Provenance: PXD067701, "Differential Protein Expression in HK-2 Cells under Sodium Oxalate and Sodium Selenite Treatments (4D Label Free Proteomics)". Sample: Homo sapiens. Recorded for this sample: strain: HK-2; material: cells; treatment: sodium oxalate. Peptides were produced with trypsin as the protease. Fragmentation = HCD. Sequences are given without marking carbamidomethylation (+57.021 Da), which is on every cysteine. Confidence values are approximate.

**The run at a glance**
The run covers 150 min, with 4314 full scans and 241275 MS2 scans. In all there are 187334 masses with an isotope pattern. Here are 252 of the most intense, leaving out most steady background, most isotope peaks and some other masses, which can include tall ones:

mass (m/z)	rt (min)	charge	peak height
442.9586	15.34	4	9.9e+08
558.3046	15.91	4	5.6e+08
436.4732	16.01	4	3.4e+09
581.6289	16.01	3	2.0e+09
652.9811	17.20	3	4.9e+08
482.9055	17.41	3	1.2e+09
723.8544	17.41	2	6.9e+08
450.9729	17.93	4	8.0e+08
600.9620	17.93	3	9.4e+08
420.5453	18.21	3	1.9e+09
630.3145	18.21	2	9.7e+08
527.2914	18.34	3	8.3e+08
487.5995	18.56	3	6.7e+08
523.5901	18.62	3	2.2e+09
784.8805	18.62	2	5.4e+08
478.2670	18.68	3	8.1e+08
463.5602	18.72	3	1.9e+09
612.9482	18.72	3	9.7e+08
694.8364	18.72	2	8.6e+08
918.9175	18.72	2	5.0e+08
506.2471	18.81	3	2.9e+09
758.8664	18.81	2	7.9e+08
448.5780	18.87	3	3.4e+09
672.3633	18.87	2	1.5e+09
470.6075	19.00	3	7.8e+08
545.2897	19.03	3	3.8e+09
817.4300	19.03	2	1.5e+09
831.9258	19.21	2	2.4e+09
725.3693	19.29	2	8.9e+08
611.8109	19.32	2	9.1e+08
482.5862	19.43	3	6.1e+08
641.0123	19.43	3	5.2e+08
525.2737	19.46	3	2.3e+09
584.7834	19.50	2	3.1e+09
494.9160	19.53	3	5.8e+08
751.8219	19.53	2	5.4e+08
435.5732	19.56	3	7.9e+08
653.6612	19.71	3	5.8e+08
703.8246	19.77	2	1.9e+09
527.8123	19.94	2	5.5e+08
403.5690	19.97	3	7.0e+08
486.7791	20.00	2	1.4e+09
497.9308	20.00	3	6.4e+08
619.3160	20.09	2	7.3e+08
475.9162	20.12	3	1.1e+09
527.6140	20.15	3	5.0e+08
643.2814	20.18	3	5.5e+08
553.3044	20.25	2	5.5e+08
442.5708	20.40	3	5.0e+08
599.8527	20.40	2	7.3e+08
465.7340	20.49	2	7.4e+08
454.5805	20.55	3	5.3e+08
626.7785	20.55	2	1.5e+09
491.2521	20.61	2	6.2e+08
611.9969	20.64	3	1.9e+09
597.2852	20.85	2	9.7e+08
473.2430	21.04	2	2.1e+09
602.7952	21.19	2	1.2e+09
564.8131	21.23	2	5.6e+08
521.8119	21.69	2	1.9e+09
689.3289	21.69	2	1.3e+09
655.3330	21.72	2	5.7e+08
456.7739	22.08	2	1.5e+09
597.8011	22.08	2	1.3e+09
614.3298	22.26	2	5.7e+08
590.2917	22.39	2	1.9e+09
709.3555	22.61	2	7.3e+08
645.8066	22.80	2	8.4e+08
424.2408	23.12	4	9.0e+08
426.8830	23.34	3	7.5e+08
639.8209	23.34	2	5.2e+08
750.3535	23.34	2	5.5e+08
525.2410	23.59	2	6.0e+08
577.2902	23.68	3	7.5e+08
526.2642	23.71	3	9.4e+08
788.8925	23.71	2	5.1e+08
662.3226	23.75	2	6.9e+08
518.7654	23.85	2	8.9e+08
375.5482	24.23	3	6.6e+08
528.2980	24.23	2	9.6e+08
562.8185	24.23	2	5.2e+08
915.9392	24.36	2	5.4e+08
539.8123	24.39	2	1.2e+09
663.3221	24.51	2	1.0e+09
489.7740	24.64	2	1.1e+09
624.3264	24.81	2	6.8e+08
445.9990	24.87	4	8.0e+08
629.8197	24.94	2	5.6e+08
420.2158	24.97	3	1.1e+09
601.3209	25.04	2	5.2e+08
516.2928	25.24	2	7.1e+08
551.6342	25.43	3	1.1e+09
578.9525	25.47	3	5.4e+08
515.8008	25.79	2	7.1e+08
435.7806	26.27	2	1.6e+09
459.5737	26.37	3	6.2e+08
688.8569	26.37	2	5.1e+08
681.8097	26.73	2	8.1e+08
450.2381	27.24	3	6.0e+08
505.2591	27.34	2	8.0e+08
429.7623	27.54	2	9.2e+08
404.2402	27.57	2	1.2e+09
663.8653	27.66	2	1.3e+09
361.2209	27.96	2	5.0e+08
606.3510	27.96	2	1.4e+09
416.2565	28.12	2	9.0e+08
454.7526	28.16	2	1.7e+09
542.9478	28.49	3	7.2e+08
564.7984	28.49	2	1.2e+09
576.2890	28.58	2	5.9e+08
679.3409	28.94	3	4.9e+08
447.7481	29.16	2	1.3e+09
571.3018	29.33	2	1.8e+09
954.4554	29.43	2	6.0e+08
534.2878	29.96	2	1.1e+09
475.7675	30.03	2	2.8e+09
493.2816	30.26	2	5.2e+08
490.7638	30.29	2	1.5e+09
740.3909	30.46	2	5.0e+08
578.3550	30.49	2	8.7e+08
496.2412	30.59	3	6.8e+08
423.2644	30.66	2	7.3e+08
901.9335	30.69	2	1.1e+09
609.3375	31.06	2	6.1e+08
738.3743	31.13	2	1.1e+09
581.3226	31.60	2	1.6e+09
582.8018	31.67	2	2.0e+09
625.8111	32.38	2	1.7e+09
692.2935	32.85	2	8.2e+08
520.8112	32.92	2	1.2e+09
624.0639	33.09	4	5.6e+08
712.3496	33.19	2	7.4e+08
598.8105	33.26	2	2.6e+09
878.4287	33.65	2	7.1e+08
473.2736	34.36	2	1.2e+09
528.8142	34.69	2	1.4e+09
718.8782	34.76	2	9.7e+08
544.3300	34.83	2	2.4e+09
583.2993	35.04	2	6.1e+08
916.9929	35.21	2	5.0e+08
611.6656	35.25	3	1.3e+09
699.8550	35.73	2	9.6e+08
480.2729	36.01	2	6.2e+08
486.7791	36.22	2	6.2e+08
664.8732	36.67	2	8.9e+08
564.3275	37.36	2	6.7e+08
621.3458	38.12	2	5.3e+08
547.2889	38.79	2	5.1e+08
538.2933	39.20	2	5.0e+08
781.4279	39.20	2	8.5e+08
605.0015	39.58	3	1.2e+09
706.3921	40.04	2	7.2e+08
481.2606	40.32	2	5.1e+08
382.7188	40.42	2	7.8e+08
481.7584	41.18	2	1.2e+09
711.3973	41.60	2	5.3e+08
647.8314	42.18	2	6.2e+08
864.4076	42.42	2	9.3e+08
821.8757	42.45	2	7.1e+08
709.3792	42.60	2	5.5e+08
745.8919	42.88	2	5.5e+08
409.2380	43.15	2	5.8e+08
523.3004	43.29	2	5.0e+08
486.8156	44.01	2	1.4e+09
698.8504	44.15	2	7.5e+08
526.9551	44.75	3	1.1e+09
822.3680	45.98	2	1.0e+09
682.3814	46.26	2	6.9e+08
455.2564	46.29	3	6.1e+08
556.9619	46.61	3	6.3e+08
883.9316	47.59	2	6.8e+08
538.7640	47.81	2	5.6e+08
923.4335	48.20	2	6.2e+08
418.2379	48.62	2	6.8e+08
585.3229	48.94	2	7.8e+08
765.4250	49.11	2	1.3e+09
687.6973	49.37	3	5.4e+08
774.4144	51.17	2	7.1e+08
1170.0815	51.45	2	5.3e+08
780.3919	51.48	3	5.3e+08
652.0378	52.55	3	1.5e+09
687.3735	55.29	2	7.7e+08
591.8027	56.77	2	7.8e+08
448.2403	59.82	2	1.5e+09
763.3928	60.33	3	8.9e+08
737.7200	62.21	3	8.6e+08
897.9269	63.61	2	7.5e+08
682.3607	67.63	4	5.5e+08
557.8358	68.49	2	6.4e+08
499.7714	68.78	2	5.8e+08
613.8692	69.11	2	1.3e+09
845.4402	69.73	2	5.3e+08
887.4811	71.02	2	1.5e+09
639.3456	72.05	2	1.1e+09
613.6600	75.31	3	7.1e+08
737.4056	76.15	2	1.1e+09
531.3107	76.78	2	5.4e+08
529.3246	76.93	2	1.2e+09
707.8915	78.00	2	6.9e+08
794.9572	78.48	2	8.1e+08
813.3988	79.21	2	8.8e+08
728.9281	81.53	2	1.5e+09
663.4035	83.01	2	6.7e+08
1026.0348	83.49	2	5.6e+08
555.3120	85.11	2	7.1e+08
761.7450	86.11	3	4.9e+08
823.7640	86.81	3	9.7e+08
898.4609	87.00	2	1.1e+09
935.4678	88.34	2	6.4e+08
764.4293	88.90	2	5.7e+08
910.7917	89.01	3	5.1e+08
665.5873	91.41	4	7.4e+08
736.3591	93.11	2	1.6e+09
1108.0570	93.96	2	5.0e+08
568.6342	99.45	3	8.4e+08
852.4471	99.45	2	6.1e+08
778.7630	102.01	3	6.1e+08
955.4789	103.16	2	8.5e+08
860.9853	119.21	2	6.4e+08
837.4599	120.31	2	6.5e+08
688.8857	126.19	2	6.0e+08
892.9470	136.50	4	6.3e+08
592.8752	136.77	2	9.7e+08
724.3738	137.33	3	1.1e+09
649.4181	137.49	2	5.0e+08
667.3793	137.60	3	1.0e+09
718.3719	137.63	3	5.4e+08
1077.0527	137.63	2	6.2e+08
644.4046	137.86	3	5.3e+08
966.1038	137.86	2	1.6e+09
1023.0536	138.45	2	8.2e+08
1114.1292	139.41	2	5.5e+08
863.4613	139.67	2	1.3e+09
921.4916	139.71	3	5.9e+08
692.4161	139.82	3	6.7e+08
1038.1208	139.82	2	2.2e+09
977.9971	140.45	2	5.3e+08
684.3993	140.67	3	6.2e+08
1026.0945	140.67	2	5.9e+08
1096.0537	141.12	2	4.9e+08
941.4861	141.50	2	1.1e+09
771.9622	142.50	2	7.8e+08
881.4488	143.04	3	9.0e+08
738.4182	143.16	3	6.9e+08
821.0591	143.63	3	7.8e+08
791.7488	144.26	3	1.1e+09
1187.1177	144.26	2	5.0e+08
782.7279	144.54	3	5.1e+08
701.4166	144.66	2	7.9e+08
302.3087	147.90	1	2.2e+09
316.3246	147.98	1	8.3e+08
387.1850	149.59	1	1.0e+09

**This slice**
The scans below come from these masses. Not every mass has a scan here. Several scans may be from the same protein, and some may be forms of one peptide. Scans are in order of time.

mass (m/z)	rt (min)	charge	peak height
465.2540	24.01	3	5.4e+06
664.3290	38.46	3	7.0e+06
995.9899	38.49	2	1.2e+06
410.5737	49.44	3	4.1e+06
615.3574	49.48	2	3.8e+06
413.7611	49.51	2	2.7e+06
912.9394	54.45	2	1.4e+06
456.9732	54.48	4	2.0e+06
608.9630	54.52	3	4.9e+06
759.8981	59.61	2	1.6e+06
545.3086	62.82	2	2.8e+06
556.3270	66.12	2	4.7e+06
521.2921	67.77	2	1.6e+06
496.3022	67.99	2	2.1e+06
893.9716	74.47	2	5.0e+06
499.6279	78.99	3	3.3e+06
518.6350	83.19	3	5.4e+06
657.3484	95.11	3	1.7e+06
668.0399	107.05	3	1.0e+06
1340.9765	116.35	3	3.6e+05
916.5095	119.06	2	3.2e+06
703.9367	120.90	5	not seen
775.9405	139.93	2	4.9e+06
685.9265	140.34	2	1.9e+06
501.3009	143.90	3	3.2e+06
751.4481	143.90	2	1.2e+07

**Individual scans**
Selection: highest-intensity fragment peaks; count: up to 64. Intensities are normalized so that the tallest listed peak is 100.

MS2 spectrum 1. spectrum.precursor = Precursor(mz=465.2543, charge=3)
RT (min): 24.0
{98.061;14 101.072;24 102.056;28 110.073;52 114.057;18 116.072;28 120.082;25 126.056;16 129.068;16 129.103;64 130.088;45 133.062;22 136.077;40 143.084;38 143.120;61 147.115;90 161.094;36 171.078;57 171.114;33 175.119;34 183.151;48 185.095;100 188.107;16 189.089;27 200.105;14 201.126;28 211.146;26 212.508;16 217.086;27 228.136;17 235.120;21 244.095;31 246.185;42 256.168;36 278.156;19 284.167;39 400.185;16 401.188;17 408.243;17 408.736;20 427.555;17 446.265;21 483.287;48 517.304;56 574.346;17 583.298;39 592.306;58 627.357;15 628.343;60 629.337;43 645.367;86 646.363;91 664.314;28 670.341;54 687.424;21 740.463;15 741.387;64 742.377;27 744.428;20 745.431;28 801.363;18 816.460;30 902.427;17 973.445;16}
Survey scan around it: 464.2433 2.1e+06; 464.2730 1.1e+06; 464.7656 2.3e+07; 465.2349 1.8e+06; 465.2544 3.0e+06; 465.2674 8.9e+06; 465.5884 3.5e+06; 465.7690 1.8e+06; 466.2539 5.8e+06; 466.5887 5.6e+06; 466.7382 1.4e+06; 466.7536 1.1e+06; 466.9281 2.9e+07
Peak labels:
ion	m/z
y(1)	175.119
y(5)	664.314
y(6)	801.363
y(6)²⁺	401.188
y(7)	902.427
y(8)	973.445
y(10)²⁺	592.306
y(11)³⁺	427.555
b(2)	211.146
y(10)-H2O²⁺	583.298
a(2)	183.151
imm H	110.073
Ranked matches:
1. IPPLATHTICDR: 85%
From: Membrane cofactor protein (CD46, P15529)

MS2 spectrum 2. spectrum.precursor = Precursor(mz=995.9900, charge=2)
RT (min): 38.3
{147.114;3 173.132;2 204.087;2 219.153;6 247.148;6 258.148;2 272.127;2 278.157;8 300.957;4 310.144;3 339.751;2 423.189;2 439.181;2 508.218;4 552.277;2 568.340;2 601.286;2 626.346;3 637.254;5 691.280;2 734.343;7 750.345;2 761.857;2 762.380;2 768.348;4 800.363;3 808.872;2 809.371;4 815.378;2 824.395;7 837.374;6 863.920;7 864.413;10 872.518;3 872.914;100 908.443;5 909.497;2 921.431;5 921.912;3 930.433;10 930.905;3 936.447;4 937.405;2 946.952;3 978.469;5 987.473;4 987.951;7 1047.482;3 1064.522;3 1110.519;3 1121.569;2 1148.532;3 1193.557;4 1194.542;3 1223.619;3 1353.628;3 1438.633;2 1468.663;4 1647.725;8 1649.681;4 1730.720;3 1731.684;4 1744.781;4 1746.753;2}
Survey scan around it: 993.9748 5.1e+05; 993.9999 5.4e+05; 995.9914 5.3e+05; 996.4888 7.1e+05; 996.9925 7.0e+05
Peak labels:
ion	m/z
y(1)	147.114
y(2)	278.157
y(4)	508.218
y(6)	750.345
y(7)	837.374
y(8)	936.447
y(9)	1064.522
y(10)	1193.557
y(14)	1647.725
y(14)²⁺	824.395
y(15)	1744.781
y(15)²⁺	872.914
b(2)	247.148
y(9)-NH3	1047.482
y(14)-H2O²⁺	815.378
y(15)-H2O²⁺	863.920
y(15)-NH3²⁺	864.413
b(11)-H2O	1223.619
a(2)	219.153
prec-NH3²⁺	987.473
internal-PPD	310.144
Ranked matches:
1. VFPPDEIEQVSNKDDMK: 99%
From: Mitochondrial carrier homolog 1 (MTCH1, Q9NZJ7)

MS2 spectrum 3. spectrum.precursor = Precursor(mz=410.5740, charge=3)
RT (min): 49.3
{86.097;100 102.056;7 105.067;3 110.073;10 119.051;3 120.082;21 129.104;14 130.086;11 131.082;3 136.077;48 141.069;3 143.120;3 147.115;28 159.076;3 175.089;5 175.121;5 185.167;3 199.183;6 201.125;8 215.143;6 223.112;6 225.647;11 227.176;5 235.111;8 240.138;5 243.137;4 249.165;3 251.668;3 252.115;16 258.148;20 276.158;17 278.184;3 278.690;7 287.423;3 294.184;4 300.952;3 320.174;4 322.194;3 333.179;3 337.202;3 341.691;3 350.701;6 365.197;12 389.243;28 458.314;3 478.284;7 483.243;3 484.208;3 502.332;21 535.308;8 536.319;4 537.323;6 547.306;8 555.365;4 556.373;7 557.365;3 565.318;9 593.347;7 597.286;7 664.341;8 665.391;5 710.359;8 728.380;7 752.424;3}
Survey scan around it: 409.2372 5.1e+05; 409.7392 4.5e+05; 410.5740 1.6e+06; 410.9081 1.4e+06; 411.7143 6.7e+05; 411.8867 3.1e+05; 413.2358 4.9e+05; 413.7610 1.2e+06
Peak labels:
ion	m/z
y(1)	147.115
y(2)	276.158
y(3)	389.243
y(4)	502.332
y(4)²⁺	251.668
y(5)	665.391
y(6)	752.424
b(3)	252.115
b(4)	365.197
b(5)	478.284
b(6)	565.318
b(7)	728.380
y(1)-H2O	129.104
y(1)-NH3	130.086
y(2)-H2O	258.148
b(6)-H2O	547.306
b(7)-H2O	710.359
a(4)	337.202
a(6)	537.323
internal-IL-CO	199.183
internal-LS	201.125
internal-LE-CO	215.143
internal-IL	227.176
internal-LE	243.137
imm L/I	86.097
imm E	102.056
imm H	110.073
imm Y	136.077
Ranked matches:
1. GGHILSYLLEK: 98%
From: Unconventional myosin-Ic (MYO1C, O00159) (or a close relative)

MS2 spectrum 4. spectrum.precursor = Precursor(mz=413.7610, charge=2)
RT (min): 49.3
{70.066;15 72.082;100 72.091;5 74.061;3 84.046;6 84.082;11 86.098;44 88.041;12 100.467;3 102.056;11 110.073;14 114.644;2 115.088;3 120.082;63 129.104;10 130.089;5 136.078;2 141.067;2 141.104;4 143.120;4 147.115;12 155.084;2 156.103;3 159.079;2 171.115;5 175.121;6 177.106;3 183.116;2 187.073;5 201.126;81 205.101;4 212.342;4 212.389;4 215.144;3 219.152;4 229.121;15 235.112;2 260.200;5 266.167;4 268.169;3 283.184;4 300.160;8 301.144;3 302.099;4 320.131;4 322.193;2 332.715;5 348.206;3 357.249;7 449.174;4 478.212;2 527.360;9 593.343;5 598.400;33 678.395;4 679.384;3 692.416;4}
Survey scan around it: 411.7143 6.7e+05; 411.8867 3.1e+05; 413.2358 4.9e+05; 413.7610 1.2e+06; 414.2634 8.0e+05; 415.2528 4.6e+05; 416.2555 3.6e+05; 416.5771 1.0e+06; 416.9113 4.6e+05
Peak labels:
ion	m/z
y(1)	147.115
y(2)	260.200
y(5)	527.360
y(6)	598.400
b(2)	229.121
b(3)	300.160
y(1)-H2O	129.104
y(1)-NH3	130.089
a(1)	88.041
a(2)	201.126
internal-LG-CO	143.120
internal-GP	155.084
internal-LG	171.115
internal-LGP	268.169
imm P	70.066
imm K-NH3	84.082
imm L/I	86.098
Ranked matches:
1. DIALGPLK: 98%
From: ER membrane protein complex subunit 4 (EMC4, Q5J8M3)

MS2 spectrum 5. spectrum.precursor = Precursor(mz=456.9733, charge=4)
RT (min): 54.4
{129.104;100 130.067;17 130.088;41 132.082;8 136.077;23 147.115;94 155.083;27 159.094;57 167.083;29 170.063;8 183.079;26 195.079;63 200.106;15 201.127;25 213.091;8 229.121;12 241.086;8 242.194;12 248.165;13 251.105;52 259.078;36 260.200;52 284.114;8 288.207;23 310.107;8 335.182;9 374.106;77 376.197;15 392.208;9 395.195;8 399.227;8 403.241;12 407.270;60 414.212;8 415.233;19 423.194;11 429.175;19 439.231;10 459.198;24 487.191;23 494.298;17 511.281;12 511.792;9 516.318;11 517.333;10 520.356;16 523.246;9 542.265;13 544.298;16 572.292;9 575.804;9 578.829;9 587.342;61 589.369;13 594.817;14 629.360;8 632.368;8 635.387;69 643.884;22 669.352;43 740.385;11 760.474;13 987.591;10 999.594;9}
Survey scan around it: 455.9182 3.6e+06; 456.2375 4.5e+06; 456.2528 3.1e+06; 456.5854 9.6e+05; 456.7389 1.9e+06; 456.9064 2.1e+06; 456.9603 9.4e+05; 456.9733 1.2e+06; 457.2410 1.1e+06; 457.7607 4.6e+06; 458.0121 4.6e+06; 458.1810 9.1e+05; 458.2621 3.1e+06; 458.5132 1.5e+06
Peak labels:
ion	m/z
y(1)	147.115
y(5)³⁺	200.106
y(6)	669.352
y(6)²⁺	335.182
y(7)	740.385
y(8)²⁺	439.231
y(10)²⁺	544.298
y(11)²⁺	594.817
y(1)-H2O	129.104
y(1)-NH3	130.088
a(2)	251.105
imm Y	136.077
imm W	159.094
Ranked matches:
1. DYDGWTPLHAAAHWGK: 90%
From: Protein phosphatase 1 regulatory subunit 12A (PPP1R12A, O14974)
Likely co-fragmented peptide: AQNDLIWNIKDELKK, charge 4, m/z 457.76; its peaks: b(4) 429.175, b(5) 542.265, y(5) 632.368, y(8) 987.591

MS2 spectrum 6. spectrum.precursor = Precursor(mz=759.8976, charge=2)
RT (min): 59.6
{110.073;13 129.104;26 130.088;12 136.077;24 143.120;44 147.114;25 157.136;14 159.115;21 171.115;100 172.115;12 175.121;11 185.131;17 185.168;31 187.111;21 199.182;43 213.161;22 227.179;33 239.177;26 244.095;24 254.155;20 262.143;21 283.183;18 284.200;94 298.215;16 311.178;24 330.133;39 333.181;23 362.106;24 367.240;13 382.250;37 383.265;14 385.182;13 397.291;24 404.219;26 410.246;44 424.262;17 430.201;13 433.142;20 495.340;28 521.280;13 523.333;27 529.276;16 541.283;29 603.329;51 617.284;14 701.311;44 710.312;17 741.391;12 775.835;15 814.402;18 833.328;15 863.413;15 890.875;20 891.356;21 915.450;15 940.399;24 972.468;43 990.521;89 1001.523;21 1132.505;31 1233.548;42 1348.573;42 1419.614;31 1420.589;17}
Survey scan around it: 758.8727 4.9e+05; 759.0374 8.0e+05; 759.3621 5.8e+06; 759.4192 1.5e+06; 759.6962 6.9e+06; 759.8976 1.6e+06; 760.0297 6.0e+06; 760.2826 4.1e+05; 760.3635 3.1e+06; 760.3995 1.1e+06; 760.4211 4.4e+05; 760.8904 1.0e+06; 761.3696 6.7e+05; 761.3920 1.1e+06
Peak labels:
ion	m/z
y(1)	147.114
y(4)	521.280
y(8)	990.521
b(2)	187.111
b(4)	430.201
y(1)-H2O	129.104
y(1)-NH3	130.088
y(5)-NH3	603.329
a(2)	159.115
Ranked matches:
1. SVENVPCIVTLCK: 75%
From: Exosome complex component RRP42 (EXOSC7, Q15024), if the peptide is right

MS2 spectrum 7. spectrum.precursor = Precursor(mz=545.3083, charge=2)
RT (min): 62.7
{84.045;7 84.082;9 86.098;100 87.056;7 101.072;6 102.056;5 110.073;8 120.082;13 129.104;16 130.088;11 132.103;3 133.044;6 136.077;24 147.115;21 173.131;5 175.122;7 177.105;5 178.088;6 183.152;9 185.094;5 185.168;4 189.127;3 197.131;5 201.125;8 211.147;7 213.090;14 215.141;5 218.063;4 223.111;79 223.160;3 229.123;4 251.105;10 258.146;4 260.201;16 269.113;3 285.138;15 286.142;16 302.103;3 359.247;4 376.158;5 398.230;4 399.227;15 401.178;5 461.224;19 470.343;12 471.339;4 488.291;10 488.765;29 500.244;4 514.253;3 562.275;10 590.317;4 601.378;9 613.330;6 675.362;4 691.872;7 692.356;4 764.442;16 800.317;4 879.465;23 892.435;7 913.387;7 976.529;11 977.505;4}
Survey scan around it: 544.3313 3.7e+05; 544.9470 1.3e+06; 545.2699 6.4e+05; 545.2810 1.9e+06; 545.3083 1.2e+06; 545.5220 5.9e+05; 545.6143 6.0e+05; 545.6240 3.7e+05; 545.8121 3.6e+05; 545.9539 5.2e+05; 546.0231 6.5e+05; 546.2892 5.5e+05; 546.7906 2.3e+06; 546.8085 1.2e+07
Peak labels:
ion	m/z
y(1)	175.122
y(3)	359.247
y(4)	488.291
y(5)	601.378
y(6)	764.442
y(7)	879.465
y(8)	976.529
y(8)²⁺	488.765
b(2)	211.147
a(2)	183.152
internal-PDY	376.158
imm E-H2O	84.045
imm L/I	86.098
imm E	102.056
imm Y	136.077
Ranked matches:
1. LPDYLEIAR: 99%
From: Ubiquitin carboxyl-terminal hydrolase 5 (USP5, P45974)

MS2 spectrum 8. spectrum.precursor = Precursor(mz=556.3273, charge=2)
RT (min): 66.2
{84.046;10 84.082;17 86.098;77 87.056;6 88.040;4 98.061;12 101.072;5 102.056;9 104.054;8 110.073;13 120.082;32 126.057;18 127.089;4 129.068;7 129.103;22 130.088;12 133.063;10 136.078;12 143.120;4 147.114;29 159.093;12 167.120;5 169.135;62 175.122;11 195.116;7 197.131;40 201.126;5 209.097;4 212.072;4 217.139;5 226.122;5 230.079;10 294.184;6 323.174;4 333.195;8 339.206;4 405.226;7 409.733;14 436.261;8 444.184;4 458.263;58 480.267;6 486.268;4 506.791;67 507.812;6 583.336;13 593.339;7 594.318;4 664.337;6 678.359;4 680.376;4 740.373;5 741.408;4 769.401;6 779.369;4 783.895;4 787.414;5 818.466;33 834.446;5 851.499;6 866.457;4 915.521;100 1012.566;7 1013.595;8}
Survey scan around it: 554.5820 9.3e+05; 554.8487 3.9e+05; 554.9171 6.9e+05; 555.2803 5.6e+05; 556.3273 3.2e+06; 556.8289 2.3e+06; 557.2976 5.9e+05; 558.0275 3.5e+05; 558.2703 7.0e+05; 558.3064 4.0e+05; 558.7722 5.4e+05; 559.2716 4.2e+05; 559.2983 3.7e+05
Peak labels:
ion	m/z
y(1)	147.114
y(2)	333.195
y(3)	480.267
y(6)	818.466
y(6)²⁺	409.733
y(7)	915.521
y(7)²⁺	458.263
y(8)	1012.566
y(8)²⁺	506.791
b(2)	197.131
b(3)	294.184
y(1)-H2O	129.103
y(1)-NH3	130.088
a(2)	169.135
internal-PP-CO	167.120
internal-PP	195.116
internal-PQ	226.122
internal-PPQ	323.174
internal-PQI	339.206
internal-PPQI	436.261
imm Q-NH3	84.046
imm K-NH3	84.082
imm L/I	86.098
imm Q	101.072
imm F	120.082
imm W	159.093
Ranked matches:
1. VPPPQIFWK: 99%
From: Palladin (PALLD, Q8WX93)

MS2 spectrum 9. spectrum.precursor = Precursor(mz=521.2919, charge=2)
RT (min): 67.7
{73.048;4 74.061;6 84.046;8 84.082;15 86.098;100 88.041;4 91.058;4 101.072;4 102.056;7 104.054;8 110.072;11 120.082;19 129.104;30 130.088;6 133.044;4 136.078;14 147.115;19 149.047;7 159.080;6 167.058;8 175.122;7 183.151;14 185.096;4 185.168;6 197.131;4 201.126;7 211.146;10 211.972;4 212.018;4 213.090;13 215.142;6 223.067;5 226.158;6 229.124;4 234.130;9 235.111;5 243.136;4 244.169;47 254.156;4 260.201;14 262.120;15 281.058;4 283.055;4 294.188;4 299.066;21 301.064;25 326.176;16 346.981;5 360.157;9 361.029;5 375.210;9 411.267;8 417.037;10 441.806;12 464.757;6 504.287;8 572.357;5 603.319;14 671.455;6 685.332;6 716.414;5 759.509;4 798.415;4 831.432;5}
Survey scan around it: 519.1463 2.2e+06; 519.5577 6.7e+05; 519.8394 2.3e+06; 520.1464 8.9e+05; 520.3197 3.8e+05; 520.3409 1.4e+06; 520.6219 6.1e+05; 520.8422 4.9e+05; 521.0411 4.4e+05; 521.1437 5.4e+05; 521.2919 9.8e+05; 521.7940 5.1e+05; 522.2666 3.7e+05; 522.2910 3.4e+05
Peak labels:
ion	m/z
y(1)	147.115
y(2)	244.169
y(5)	603.319
y(6)	716.414
y(7)	831.432
b(2)	211.146
b(3)	326.176
b(7)	798.415
y(1)-H2O	129.104
y(1)-NH3	130.088
y(2)-H2O	226.158
a(2)	183.151
internal-PDIPFD	685.332
imm K-NH3	84.082
imm L/I	86.098
imm D	88.041
imm F	120.082
Ranked matches:
1. LPDIPFDPK: 98%
From: RNA polymerase II-associated factor 1 homolog (PAF1, Q8N7H5)

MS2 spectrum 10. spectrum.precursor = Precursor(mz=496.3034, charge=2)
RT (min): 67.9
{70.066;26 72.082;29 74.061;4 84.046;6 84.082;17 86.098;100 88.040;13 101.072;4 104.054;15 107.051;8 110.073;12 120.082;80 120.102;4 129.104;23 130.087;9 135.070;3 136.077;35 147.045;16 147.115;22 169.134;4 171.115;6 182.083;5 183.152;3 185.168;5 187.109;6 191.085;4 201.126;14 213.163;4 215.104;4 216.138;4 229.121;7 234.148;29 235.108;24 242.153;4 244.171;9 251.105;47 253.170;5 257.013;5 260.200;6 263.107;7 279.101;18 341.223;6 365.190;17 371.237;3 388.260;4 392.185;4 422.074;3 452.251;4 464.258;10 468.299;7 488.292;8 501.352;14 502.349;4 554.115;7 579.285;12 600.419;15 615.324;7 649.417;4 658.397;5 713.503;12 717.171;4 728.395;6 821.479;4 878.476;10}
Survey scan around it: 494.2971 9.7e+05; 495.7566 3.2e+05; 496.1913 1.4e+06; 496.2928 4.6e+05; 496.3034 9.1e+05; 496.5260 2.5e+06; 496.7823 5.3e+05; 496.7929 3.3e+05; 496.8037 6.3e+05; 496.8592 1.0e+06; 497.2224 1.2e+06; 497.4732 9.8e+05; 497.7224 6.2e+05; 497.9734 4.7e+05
Peak labels:
ion	m/z
y(1)	147.115
y(2)	260.200
y(3)	388.260
y(4)	501.352
y(5)	600.419
y(6)	713.503
b(2)	279.101
b(3)	392.185
y(1)-H2O	129.104
y(1)-NH3	130.087
y(3)-NH3	371.237
a(1)	88.040
a(2)	251.105
internal-VIQ	341.223
imm V	72.082
imm Q-NH3	84.046
imm K-NH3	84.082
imm L/I	86.098
imm Q	101.072
imm Y	136.077
Ranked matches:
1. DYLVIQIK: 80%
From: Ubiquitin carboxyl-terminal hydrolase 5 (USP5, P45974), if the peptide is right

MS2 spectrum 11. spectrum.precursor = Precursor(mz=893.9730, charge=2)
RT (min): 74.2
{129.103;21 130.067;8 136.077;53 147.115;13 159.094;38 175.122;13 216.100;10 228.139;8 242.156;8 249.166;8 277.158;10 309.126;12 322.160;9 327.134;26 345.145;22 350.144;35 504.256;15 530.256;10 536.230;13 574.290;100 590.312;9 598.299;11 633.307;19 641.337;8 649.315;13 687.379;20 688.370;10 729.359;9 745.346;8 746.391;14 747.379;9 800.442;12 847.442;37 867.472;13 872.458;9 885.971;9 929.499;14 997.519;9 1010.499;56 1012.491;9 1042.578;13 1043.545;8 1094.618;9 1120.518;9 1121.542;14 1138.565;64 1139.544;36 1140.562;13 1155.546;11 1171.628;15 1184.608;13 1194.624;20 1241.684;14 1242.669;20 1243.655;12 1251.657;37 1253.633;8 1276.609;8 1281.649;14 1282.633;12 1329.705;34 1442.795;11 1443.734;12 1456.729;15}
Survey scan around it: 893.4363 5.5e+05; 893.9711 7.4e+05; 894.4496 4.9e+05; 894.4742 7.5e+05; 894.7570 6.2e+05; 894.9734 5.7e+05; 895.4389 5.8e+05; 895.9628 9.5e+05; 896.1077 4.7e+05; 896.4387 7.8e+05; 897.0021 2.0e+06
Peak labels:
ion	m/z
y(1)	147.115
y(5)	574.290
y(6)	687.379
y(8)	929.499
y(9)	1042.578
y(10)	1171.628
y(11)	1242.669
y(12)	1329.705
y(13)	1442.795
b(3)	345.145
b(7)	745.346
y(1)-H2O	129.103
b(3)-H2O	327.134
b(6)-H2O	598.299
Ranked matches:
1. ESQISAEIELLPTNDK: 99%
From: AP-2 complex subunit mu (AP2M1, Q96CW1)

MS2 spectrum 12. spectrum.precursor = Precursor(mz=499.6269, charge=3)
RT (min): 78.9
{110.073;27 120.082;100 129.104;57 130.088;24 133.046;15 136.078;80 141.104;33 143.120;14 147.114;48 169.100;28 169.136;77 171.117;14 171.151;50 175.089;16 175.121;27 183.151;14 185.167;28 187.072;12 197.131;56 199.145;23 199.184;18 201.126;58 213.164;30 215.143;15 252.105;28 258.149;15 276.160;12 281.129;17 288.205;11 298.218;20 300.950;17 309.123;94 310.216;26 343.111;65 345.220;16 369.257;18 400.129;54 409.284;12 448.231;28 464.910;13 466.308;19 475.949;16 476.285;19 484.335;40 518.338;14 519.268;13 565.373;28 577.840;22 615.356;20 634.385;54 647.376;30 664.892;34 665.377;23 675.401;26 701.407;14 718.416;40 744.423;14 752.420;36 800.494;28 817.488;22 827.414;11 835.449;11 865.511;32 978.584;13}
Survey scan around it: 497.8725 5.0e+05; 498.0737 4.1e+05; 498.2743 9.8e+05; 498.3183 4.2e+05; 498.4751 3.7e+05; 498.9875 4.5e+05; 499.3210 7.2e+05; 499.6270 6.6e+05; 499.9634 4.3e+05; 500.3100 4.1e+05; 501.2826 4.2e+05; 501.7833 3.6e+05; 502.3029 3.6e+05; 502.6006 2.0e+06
Relative to scan 3, the neutral mass is about 267.16 Da heavier. Shared peaks include that scan's y(1), y(2), y(5) and y(6). Shifted by that mass: that scan's b(3) to 519.268 (b(6) here).
Peak labels:
ion	m/z
y(1)	147.114
y(2)	276.160
y(5)	665.377
y(6)	752.420
y(7)	865.511
y(8)	978.584
y(11)²⁺	615.356
y(12)²⁺	664.892
y(13)³⁺	475.949
b(2)	169.100
b(6)	519.268
y(1)-H2O	129.104
y(1)-NH3	130.088
y(2)-H2O	258.149
y(5)-H2O	647.376
y(10)-H2O²⁺	577.840
a(2)	141.104
imm H	110.073
imm Y	136.078
y(13)³⁺ M+1	476.285
Ranked matches:
1. APVGGHILSYLLEK: 99%
From: Unconventional myosin-Ic (MYO1C, O00159)

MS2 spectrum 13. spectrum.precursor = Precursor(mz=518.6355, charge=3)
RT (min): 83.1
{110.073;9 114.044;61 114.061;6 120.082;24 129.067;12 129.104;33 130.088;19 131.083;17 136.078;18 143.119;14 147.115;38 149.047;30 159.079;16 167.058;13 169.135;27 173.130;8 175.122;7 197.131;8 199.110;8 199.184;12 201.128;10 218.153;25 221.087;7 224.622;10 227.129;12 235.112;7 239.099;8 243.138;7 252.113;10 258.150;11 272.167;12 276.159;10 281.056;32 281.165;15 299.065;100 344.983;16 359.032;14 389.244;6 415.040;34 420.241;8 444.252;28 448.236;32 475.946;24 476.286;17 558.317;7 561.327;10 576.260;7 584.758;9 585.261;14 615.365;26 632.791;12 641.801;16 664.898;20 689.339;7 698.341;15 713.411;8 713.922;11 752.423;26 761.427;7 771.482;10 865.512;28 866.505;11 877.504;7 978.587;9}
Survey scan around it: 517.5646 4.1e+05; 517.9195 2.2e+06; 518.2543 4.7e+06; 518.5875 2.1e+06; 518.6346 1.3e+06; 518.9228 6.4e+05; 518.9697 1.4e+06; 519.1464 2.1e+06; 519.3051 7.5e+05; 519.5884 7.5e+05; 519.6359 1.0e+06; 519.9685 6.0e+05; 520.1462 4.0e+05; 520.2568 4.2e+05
Relative to scan 12, the neutral mass is about 57.03 Da heavier. The peaks in common include scan 12's y(1), y(2), y(6), y(7), y(8), y(11)²⁺, y(12)²⁺ and y(13)³⁺.
Peak labels:
ion	m/z
y(1)	147.115
y(2)	276.159
y(3)	389.244
y(6)	752.423
y(7)	865.512
y(8)	978.587
y(9)²⁺	558.317
y(11)²⁺	615.365
y(12)²⁺	664.898
y(13)²⁺	713.411
y(13)³⁺	475.946
b(2)	129.067
y(1)-H2O	129.104
y(1)-NH3	130.088
y(2)-H2O	258.150
imm H	110.073
imm Y	136.078
Ranked matches:
1. GAPVGGHILSYLLEK: 99%
From: Unconventional myosin-Ic (MYO1C, O00159)

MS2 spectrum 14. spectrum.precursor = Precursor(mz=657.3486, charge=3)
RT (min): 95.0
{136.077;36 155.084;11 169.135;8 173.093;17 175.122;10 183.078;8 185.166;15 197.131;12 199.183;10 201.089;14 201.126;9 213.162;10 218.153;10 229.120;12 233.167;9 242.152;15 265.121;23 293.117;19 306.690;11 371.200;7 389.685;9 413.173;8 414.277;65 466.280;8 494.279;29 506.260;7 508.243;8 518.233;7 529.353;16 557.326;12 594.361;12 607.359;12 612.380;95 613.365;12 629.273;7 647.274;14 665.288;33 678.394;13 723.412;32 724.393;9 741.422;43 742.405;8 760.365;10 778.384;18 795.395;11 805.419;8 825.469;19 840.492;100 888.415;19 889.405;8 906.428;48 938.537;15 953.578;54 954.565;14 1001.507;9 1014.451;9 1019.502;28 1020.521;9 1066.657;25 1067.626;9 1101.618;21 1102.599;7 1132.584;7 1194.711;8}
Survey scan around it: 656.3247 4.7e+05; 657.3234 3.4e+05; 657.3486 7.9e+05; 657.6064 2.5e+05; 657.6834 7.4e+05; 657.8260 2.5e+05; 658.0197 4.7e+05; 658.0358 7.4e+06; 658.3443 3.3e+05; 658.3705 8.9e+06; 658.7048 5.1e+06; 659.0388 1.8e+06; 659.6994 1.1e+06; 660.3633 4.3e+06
Peak labels:
ion	m/z
y(1)	175.122
y(4)	494.279
y(5)	607.359
y(6)	678.394
y(7)	825.469
y(8)	938.537
y(9)	1101.618
b(2)	201.089
b(2)-H2O	183.078
b(4)-H2O	413.173
b(9)-H2O	1014.451
a(2)	173.093
imm Y	136.077
Ranked matches:
1. EAETITSHYLFALGVYR: 99%
From: ER lumen protein-retaining receptor 1 (KDELR1, P24390)

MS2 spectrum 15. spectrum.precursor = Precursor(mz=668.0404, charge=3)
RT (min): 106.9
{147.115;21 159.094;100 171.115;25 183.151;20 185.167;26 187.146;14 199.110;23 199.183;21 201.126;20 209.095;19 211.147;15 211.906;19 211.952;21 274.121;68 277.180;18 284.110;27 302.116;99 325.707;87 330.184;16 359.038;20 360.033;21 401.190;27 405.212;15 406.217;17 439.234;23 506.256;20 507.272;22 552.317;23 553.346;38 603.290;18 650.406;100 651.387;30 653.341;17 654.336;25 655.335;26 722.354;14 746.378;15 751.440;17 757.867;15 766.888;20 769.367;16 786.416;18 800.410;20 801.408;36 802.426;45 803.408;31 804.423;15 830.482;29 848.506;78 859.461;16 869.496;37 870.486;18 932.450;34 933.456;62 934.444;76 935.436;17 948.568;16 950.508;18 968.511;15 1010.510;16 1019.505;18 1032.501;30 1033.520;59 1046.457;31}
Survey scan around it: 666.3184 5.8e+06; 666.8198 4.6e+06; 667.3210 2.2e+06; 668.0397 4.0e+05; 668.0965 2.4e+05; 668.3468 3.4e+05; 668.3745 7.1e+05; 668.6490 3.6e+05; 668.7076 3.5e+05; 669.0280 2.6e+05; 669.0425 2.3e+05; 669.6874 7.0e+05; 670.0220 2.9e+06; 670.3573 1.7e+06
Peak labels:
ion	m/z
y(5)	553.346
y(5)²⁺	277.180
y(6)	650.406
y(6)²⁺	325.707
y(7)	751.440
y(8)	848.506
b(2)	211.147
b(5)	552.317
b(9)	968.511
y(8)-H2O	830.482
b(9)-H2O	950.508
a(2)	183.151
internal-PQNV	439.234
imm W	159.094
Ranked matches:
1. LPQNVLDTSWPTPPPALR: 90%
From: Unconventional myosin-Ic (MYO1C, O00159)

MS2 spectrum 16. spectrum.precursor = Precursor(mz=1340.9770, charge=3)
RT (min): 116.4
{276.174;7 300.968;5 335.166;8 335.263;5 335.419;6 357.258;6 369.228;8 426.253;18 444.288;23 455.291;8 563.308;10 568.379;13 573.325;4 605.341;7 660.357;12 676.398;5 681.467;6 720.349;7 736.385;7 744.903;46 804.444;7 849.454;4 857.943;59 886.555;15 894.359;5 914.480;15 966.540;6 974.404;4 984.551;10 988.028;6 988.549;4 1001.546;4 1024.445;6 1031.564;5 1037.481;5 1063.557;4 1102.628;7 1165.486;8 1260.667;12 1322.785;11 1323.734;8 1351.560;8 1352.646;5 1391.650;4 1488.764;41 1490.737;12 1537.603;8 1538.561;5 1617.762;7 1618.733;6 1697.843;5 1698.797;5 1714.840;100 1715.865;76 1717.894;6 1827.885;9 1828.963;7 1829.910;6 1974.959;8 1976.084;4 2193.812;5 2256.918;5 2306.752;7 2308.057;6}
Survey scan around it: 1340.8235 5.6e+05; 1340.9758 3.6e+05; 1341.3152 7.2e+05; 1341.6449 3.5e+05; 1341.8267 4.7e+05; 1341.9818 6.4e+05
Peak labels:
ion	m/z
y(3)	369.228
y(4)	426.253
y(5)	563.308
y(6)	676.398
y(7)	804.444
y(9)	1031.564
y(10)	1102.628
y(12)	1260.667
y(14)	1488.764
y(14)²⁺	744.903
y(16)	1714.840
y(16)²⁺	857.943
y(17)²⁺	914.480
y(18)²⁺	988.028
b(5)	605.341
b(6)	720.349
b(10)	1165.486
b(11)	1351.560
b(15)²⁺	894.359
b(16)²⁺	974.404
y(14)-NH3²⁺	736.385
y(16)-NH3	1697.843
internal-FK	276.174
Ranked matches:
1. TEFKVDSDDQWGEYSCVFLPEPMGTANIQLHGPPR: 99%
From: Basigin (BSG, P35613)

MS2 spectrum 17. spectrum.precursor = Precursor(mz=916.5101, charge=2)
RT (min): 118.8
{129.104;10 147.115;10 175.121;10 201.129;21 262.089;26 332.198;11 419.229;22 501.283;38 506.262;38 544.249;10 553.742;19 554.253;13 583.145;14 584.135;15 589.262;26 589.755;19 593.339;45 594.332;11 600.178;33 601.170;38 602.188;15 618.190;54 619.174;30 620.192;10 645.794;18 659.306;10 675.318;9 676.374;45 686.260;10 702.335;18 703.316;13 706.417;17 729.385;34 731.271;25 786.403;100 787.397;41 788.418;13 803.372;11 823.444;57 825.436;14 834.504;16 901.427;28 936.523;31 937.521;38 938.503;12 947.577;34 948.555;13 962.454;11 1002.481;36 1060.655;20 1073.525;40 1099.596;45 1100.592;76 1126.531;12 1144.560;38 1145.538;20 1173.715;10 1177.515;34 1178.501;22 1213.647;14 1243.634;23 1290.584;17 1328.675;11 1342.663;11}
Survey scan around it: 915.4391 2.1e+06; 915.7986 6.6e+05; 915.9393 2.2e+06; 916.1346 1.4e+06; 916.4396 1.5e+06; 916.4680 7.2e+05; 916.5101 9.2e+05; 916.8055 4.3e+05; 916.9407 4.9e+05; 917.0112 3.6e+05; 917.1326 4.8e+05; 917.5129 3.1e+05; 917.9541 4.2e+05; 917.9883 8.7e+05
Peak labels: nothing assigned
Ranked matches: unassigned

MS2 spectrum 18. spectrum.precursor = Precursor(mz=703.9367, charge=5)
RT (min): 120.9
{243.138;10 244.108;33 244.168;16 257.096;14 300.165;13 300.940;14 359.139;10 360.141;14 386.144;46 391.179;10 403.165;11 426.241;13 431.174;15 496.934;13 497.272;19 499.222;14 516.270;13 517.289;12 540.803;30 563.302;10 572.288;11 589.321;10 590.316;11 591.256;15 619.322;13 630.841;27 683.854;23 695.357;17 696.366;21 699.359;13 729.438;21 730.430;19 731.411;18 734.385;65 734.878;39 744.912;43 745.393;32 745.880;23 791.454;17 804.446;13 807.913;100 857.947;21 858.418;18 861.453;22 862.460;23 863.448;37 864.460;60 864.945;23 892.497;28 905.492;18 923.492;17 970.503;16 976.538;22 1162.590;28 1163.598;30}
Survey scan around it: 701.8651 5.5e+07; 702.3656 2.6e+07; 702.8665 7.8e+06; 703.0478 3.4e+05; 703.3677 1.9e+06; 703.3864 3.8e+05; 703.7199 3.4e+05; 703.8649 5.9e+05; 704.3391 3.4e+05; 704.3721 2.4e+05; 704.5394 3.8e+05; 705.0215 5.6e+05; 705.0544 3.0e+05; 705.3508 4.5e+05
Compared with scan 16, the neutral mass is about 505.26 Da lighter. Recurring here: scan 16's y(5), y(7) and y(16)²⁺.
Peak labels:
ion	m/z
y(4)	426.241
y(5)	563.302
y(7)	804.446
y(12)²⁺	630.841
y(13)²⁺	696.366
y(14)³⁺	496.934
y(16)²⁺	857.947
y(16)³⁺	572.288
y(20)³⁺	745.393
y(17)-H2O²⁺	905.492
y(14)³⁺ M+1	497.272
Ranked matches:
1. VDSDDQWGEYSCVFLPEPMGTANIQLHGPPR: 90%
From: Basigin (BSG, P35613)

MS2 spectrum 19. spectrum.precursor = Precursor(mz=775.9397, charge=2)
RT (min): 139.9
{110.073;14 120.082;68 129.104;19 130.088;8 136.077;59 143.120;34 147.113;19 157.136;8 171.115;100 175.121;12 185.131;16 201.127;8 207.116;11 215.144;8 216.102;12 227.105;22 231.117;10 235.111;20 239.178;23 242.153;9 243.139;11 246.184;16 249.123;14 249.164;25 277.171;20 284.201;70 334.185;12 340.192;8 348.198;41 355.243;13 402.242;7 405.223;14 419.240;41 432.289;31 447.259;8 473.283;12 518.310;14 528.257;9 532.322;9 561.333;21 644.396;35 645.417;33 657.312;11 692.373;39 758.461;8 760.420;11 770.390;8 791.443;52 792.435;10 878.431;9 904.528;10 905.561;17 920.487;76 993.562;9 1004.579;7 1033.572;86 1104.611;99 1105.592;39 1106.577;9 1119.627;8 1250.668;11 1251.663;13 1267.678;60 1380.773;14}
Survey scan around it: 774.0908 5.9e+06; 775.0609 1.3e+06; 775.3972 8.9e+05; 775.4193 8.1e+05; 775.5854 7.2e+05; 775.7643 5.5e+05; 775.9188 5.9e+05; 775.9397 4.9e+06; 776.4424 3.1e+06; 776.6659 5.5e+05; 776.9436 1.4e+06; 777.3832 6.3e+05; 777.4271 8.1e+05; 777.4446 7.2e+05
Peak labels:
ion	m/z
y(1)	147.113
y(2)	246.184
y(4)	432.289
y(5)	561.333
y(6)	692.373
y(7)	791.443
y(8)	920.487
y(9)	1033.572
y(10)	1104.611
y(11)	1267.678
y(12)	1380.773
b(2)	171.115
b(3)	284.201
y(1)-H2O	129.104
y(1)-NH3	130.088
a(2)	143.120
internal-AL-CO	157.136
internal-AL	185.131
internal-YA-CO	207.116
internal-LE-CO	215.144
internal-VM	231.117
internal-YA	235.111
internal-LE	243.139
internal-ALY	348.198
imm Y	136.077
Ranked matches:
1. VALYALEVMESVVK: 99%
From: Hepatocyte growth factor-regulated tyrosine kinase substrate (HGS, O14964)

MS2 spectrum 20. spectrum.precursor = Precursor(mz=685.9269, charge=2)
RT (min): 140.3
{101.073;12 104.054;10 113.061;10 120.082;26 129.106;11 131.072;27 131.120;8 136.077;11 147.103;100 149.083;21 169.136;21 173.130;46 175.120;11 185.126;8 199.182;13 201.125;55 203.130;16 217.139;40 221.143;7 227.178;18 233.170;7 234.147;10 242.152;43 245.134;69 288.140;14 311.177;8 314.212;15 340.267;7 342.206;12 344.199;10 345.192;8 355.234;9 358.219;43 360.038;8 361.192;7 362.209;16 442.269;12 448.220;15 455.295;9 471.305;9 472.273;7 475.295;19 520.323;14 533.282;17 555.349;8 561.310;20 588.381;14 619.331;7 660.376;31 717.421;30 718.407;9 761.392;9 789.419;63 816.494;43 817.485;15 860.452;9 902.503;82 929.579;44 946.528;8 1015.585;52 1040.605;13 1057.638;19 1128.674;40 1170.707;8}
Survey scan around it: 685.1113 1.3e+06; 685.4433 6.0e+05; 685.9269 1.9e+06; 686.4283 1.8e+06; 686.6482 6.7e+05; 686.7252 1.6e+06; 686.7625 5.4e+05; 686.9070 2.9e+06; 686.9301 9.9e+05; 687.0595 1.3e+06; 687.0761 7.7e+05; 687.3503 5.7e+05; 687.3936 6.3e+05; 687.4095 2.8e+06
Peak labels:
ion	m/z
y(2)	234.147
y(3)	362.209
y(4)	475.295
y(5)	588.381
y(6)	717.421
y(7)	816.494
y(8)	929.579
y(9)	1057.638
y(10)	1170.707
b(2)	201.125
b(3)	314.212
b(4)	442.269
b(5)	555.349
y(3)-H2O	344.199
y(9)-NH3	1040.605
y(9)-H2O²⁺	520.323
a(2)	173.130
internal-LVE	342.206
internal-LVEI	455.295
imm Q	101.073
Ranked matches:
1. SLLQLVEILQSK: 99%
From: Unconventional myosin-Ic (MYO1C, O00159)

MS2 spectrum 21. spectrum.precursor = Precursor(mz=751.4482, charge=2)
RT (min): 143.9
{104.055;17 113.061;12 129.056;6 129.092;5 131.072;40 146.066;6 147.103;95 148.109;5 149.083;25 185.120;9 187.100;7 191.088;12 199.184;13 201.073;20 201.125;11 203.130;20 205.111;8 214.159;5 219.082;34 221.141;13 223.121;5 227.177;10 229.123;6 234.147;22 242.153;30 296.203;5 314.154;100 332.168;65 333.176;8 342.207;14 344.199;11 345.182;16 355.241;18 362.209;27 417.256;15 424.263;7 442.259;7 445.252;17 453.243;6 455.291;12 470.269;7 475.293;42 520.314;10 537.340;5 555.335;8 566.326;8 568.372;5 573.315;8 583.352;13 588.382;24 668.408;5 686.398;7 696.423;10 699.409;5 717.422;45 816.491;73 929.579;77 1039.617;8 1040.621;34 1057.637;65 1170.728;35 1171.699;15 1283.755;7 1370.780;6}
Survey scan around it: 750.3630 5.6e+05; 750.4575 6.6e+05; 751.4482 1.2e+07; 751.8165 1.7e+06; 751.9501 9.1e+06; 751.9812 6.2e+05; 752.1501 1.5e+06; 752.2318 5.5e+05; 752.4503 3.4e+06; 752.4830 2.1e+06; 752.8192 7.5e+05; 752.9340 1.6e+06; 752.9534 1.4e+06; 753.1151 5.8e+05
Relative to scan 20, this peptide measures about 131.04 Da heavier. Recurring here: that scan's y(3), y(4), y(5), y(6), y(7), y(8), y(9) and y(10). Shifted by that mass: that scan's b(2) to 332.168 (b(3) here), b(3) to 445.252 (b(4) here), b(4) to 573.315 (b(5) here), b(5) to 686.398 (b(6) here).
Peak labels:
ion	m/z
y(2)	234.147
y(3)	362.209
y(4)	475.293
y(5)	588.382
y(6)	717.422
y(7)	816.491
y(8)	929.579
y(9)	1057.637
y(10)	1170.728
b(2)	219.082
b(3)	332.168
b(4)	445.252
b(5)	573.315
b(6)	686.398
y(3)-H2O	344.199
y(3)-NH3	345.182
y(6)-H2O	699.409
y(9)-NH3	1040.621
y(9)-H2O²⁺	520.314
b(2)-H2O	201.073
b(3)-H2O	314.154
a(2)	191.088
a(4)	417.256
internal-LL-CO	199.184
internal-SL	201.125
internal-LQ-CO	214.159
internal-LL	227.177
internal-VE	229.123
internal-LQ	242.153
internal-LVE	342.207
internal-LLQ	355.241
internal-LVEI	455.291
internal-QLVE	470.269
imm M	104.055
Ranked matches:
1. MSLLQLVEILQSK: 99%
From: Unconventional myosin-Ic (MYO1C, O00159)

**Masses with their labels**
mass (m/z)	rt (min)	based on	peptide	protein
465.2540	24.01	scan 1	IPPLATHTICDR	CD46
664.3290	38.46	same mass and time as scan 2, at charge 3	VFPPDEIEQVSNKDDMK	MTCH1
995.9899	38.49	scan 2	VFPPDEIEQVSNKDDMK	MTCH1
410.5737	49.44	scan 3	GGHILSYLLEK	MYO1C (or a close relative)
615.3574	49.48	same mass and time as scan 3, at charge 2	GGHILSYLLEK	MYO1C (or a close relative)
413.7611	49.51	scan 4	DIALGPLK	EMC4
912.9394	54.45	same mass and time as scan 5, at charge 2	DYDGWTPLHAAAHWGK	PPP1R12A
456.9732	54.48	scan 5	DYDGWTPLHAAAHWGK	PPP1R12A
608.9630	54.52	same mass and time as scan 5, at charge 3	DYDGWTPLHAAAHWGK	PPP1R12A
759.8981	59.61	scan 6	SVENVPCIVTLCK (uncertain)	EXOSC7, if the peptide is right
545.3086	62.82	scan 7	LPDYLEIAR	USP5
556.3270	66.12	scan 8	VPPPQIFWK	PALLD
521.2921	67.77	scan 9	LPDIPFDPK	PAF1
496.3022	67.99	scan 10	DYLVIQIK (uncertain)	USP5, if the peptide is right
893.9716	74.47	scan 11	ESQISAEIELLPTNDK	AP2M1
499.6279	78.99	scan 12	APVGGHILSYLLEK	MYO1C
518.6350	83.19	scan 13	GAPVGGHILSYLLEK	MYO1C
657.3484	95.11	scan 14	EAETITSHYLFALGVYR	KDELR1
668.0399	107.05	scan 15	LPQNVLDTSWPTPPPALR	MYO1C
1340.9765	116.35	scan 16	TEFKVDSDDQWGEYSCVFLPEPMGTANIQLHGPPR	BSG
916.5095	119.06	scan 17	no label	-
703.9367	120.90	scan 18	VDSDDQWGEYSCVFLPEPMGTANIQLHGPPR	BSG
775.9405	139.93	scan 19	VALYALEVMESVVK	HGS
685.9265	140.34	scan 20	SLLQLVEILQSK	MYO1C
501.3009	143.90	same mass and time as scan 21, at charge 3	MSLLQLVEILQSK	MYO1C
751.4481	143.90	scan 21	MSLLQLVEILQSK	MYO1C

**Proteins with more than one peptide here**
- Scans 3, 12, 13, 15, 20 and 21: 6 peptides of Unconventional myosin-Ic (MYO1C, O00159). These scans cover residues 210-224, 606-618 and 824-841 of its 1063 residues. 1 of the peptides could also come from a close relative.
- Scans 16 and 18: 2 peptides of Basigin (BSG, P35613). These scans cover residues 188-222 of its 385 residues.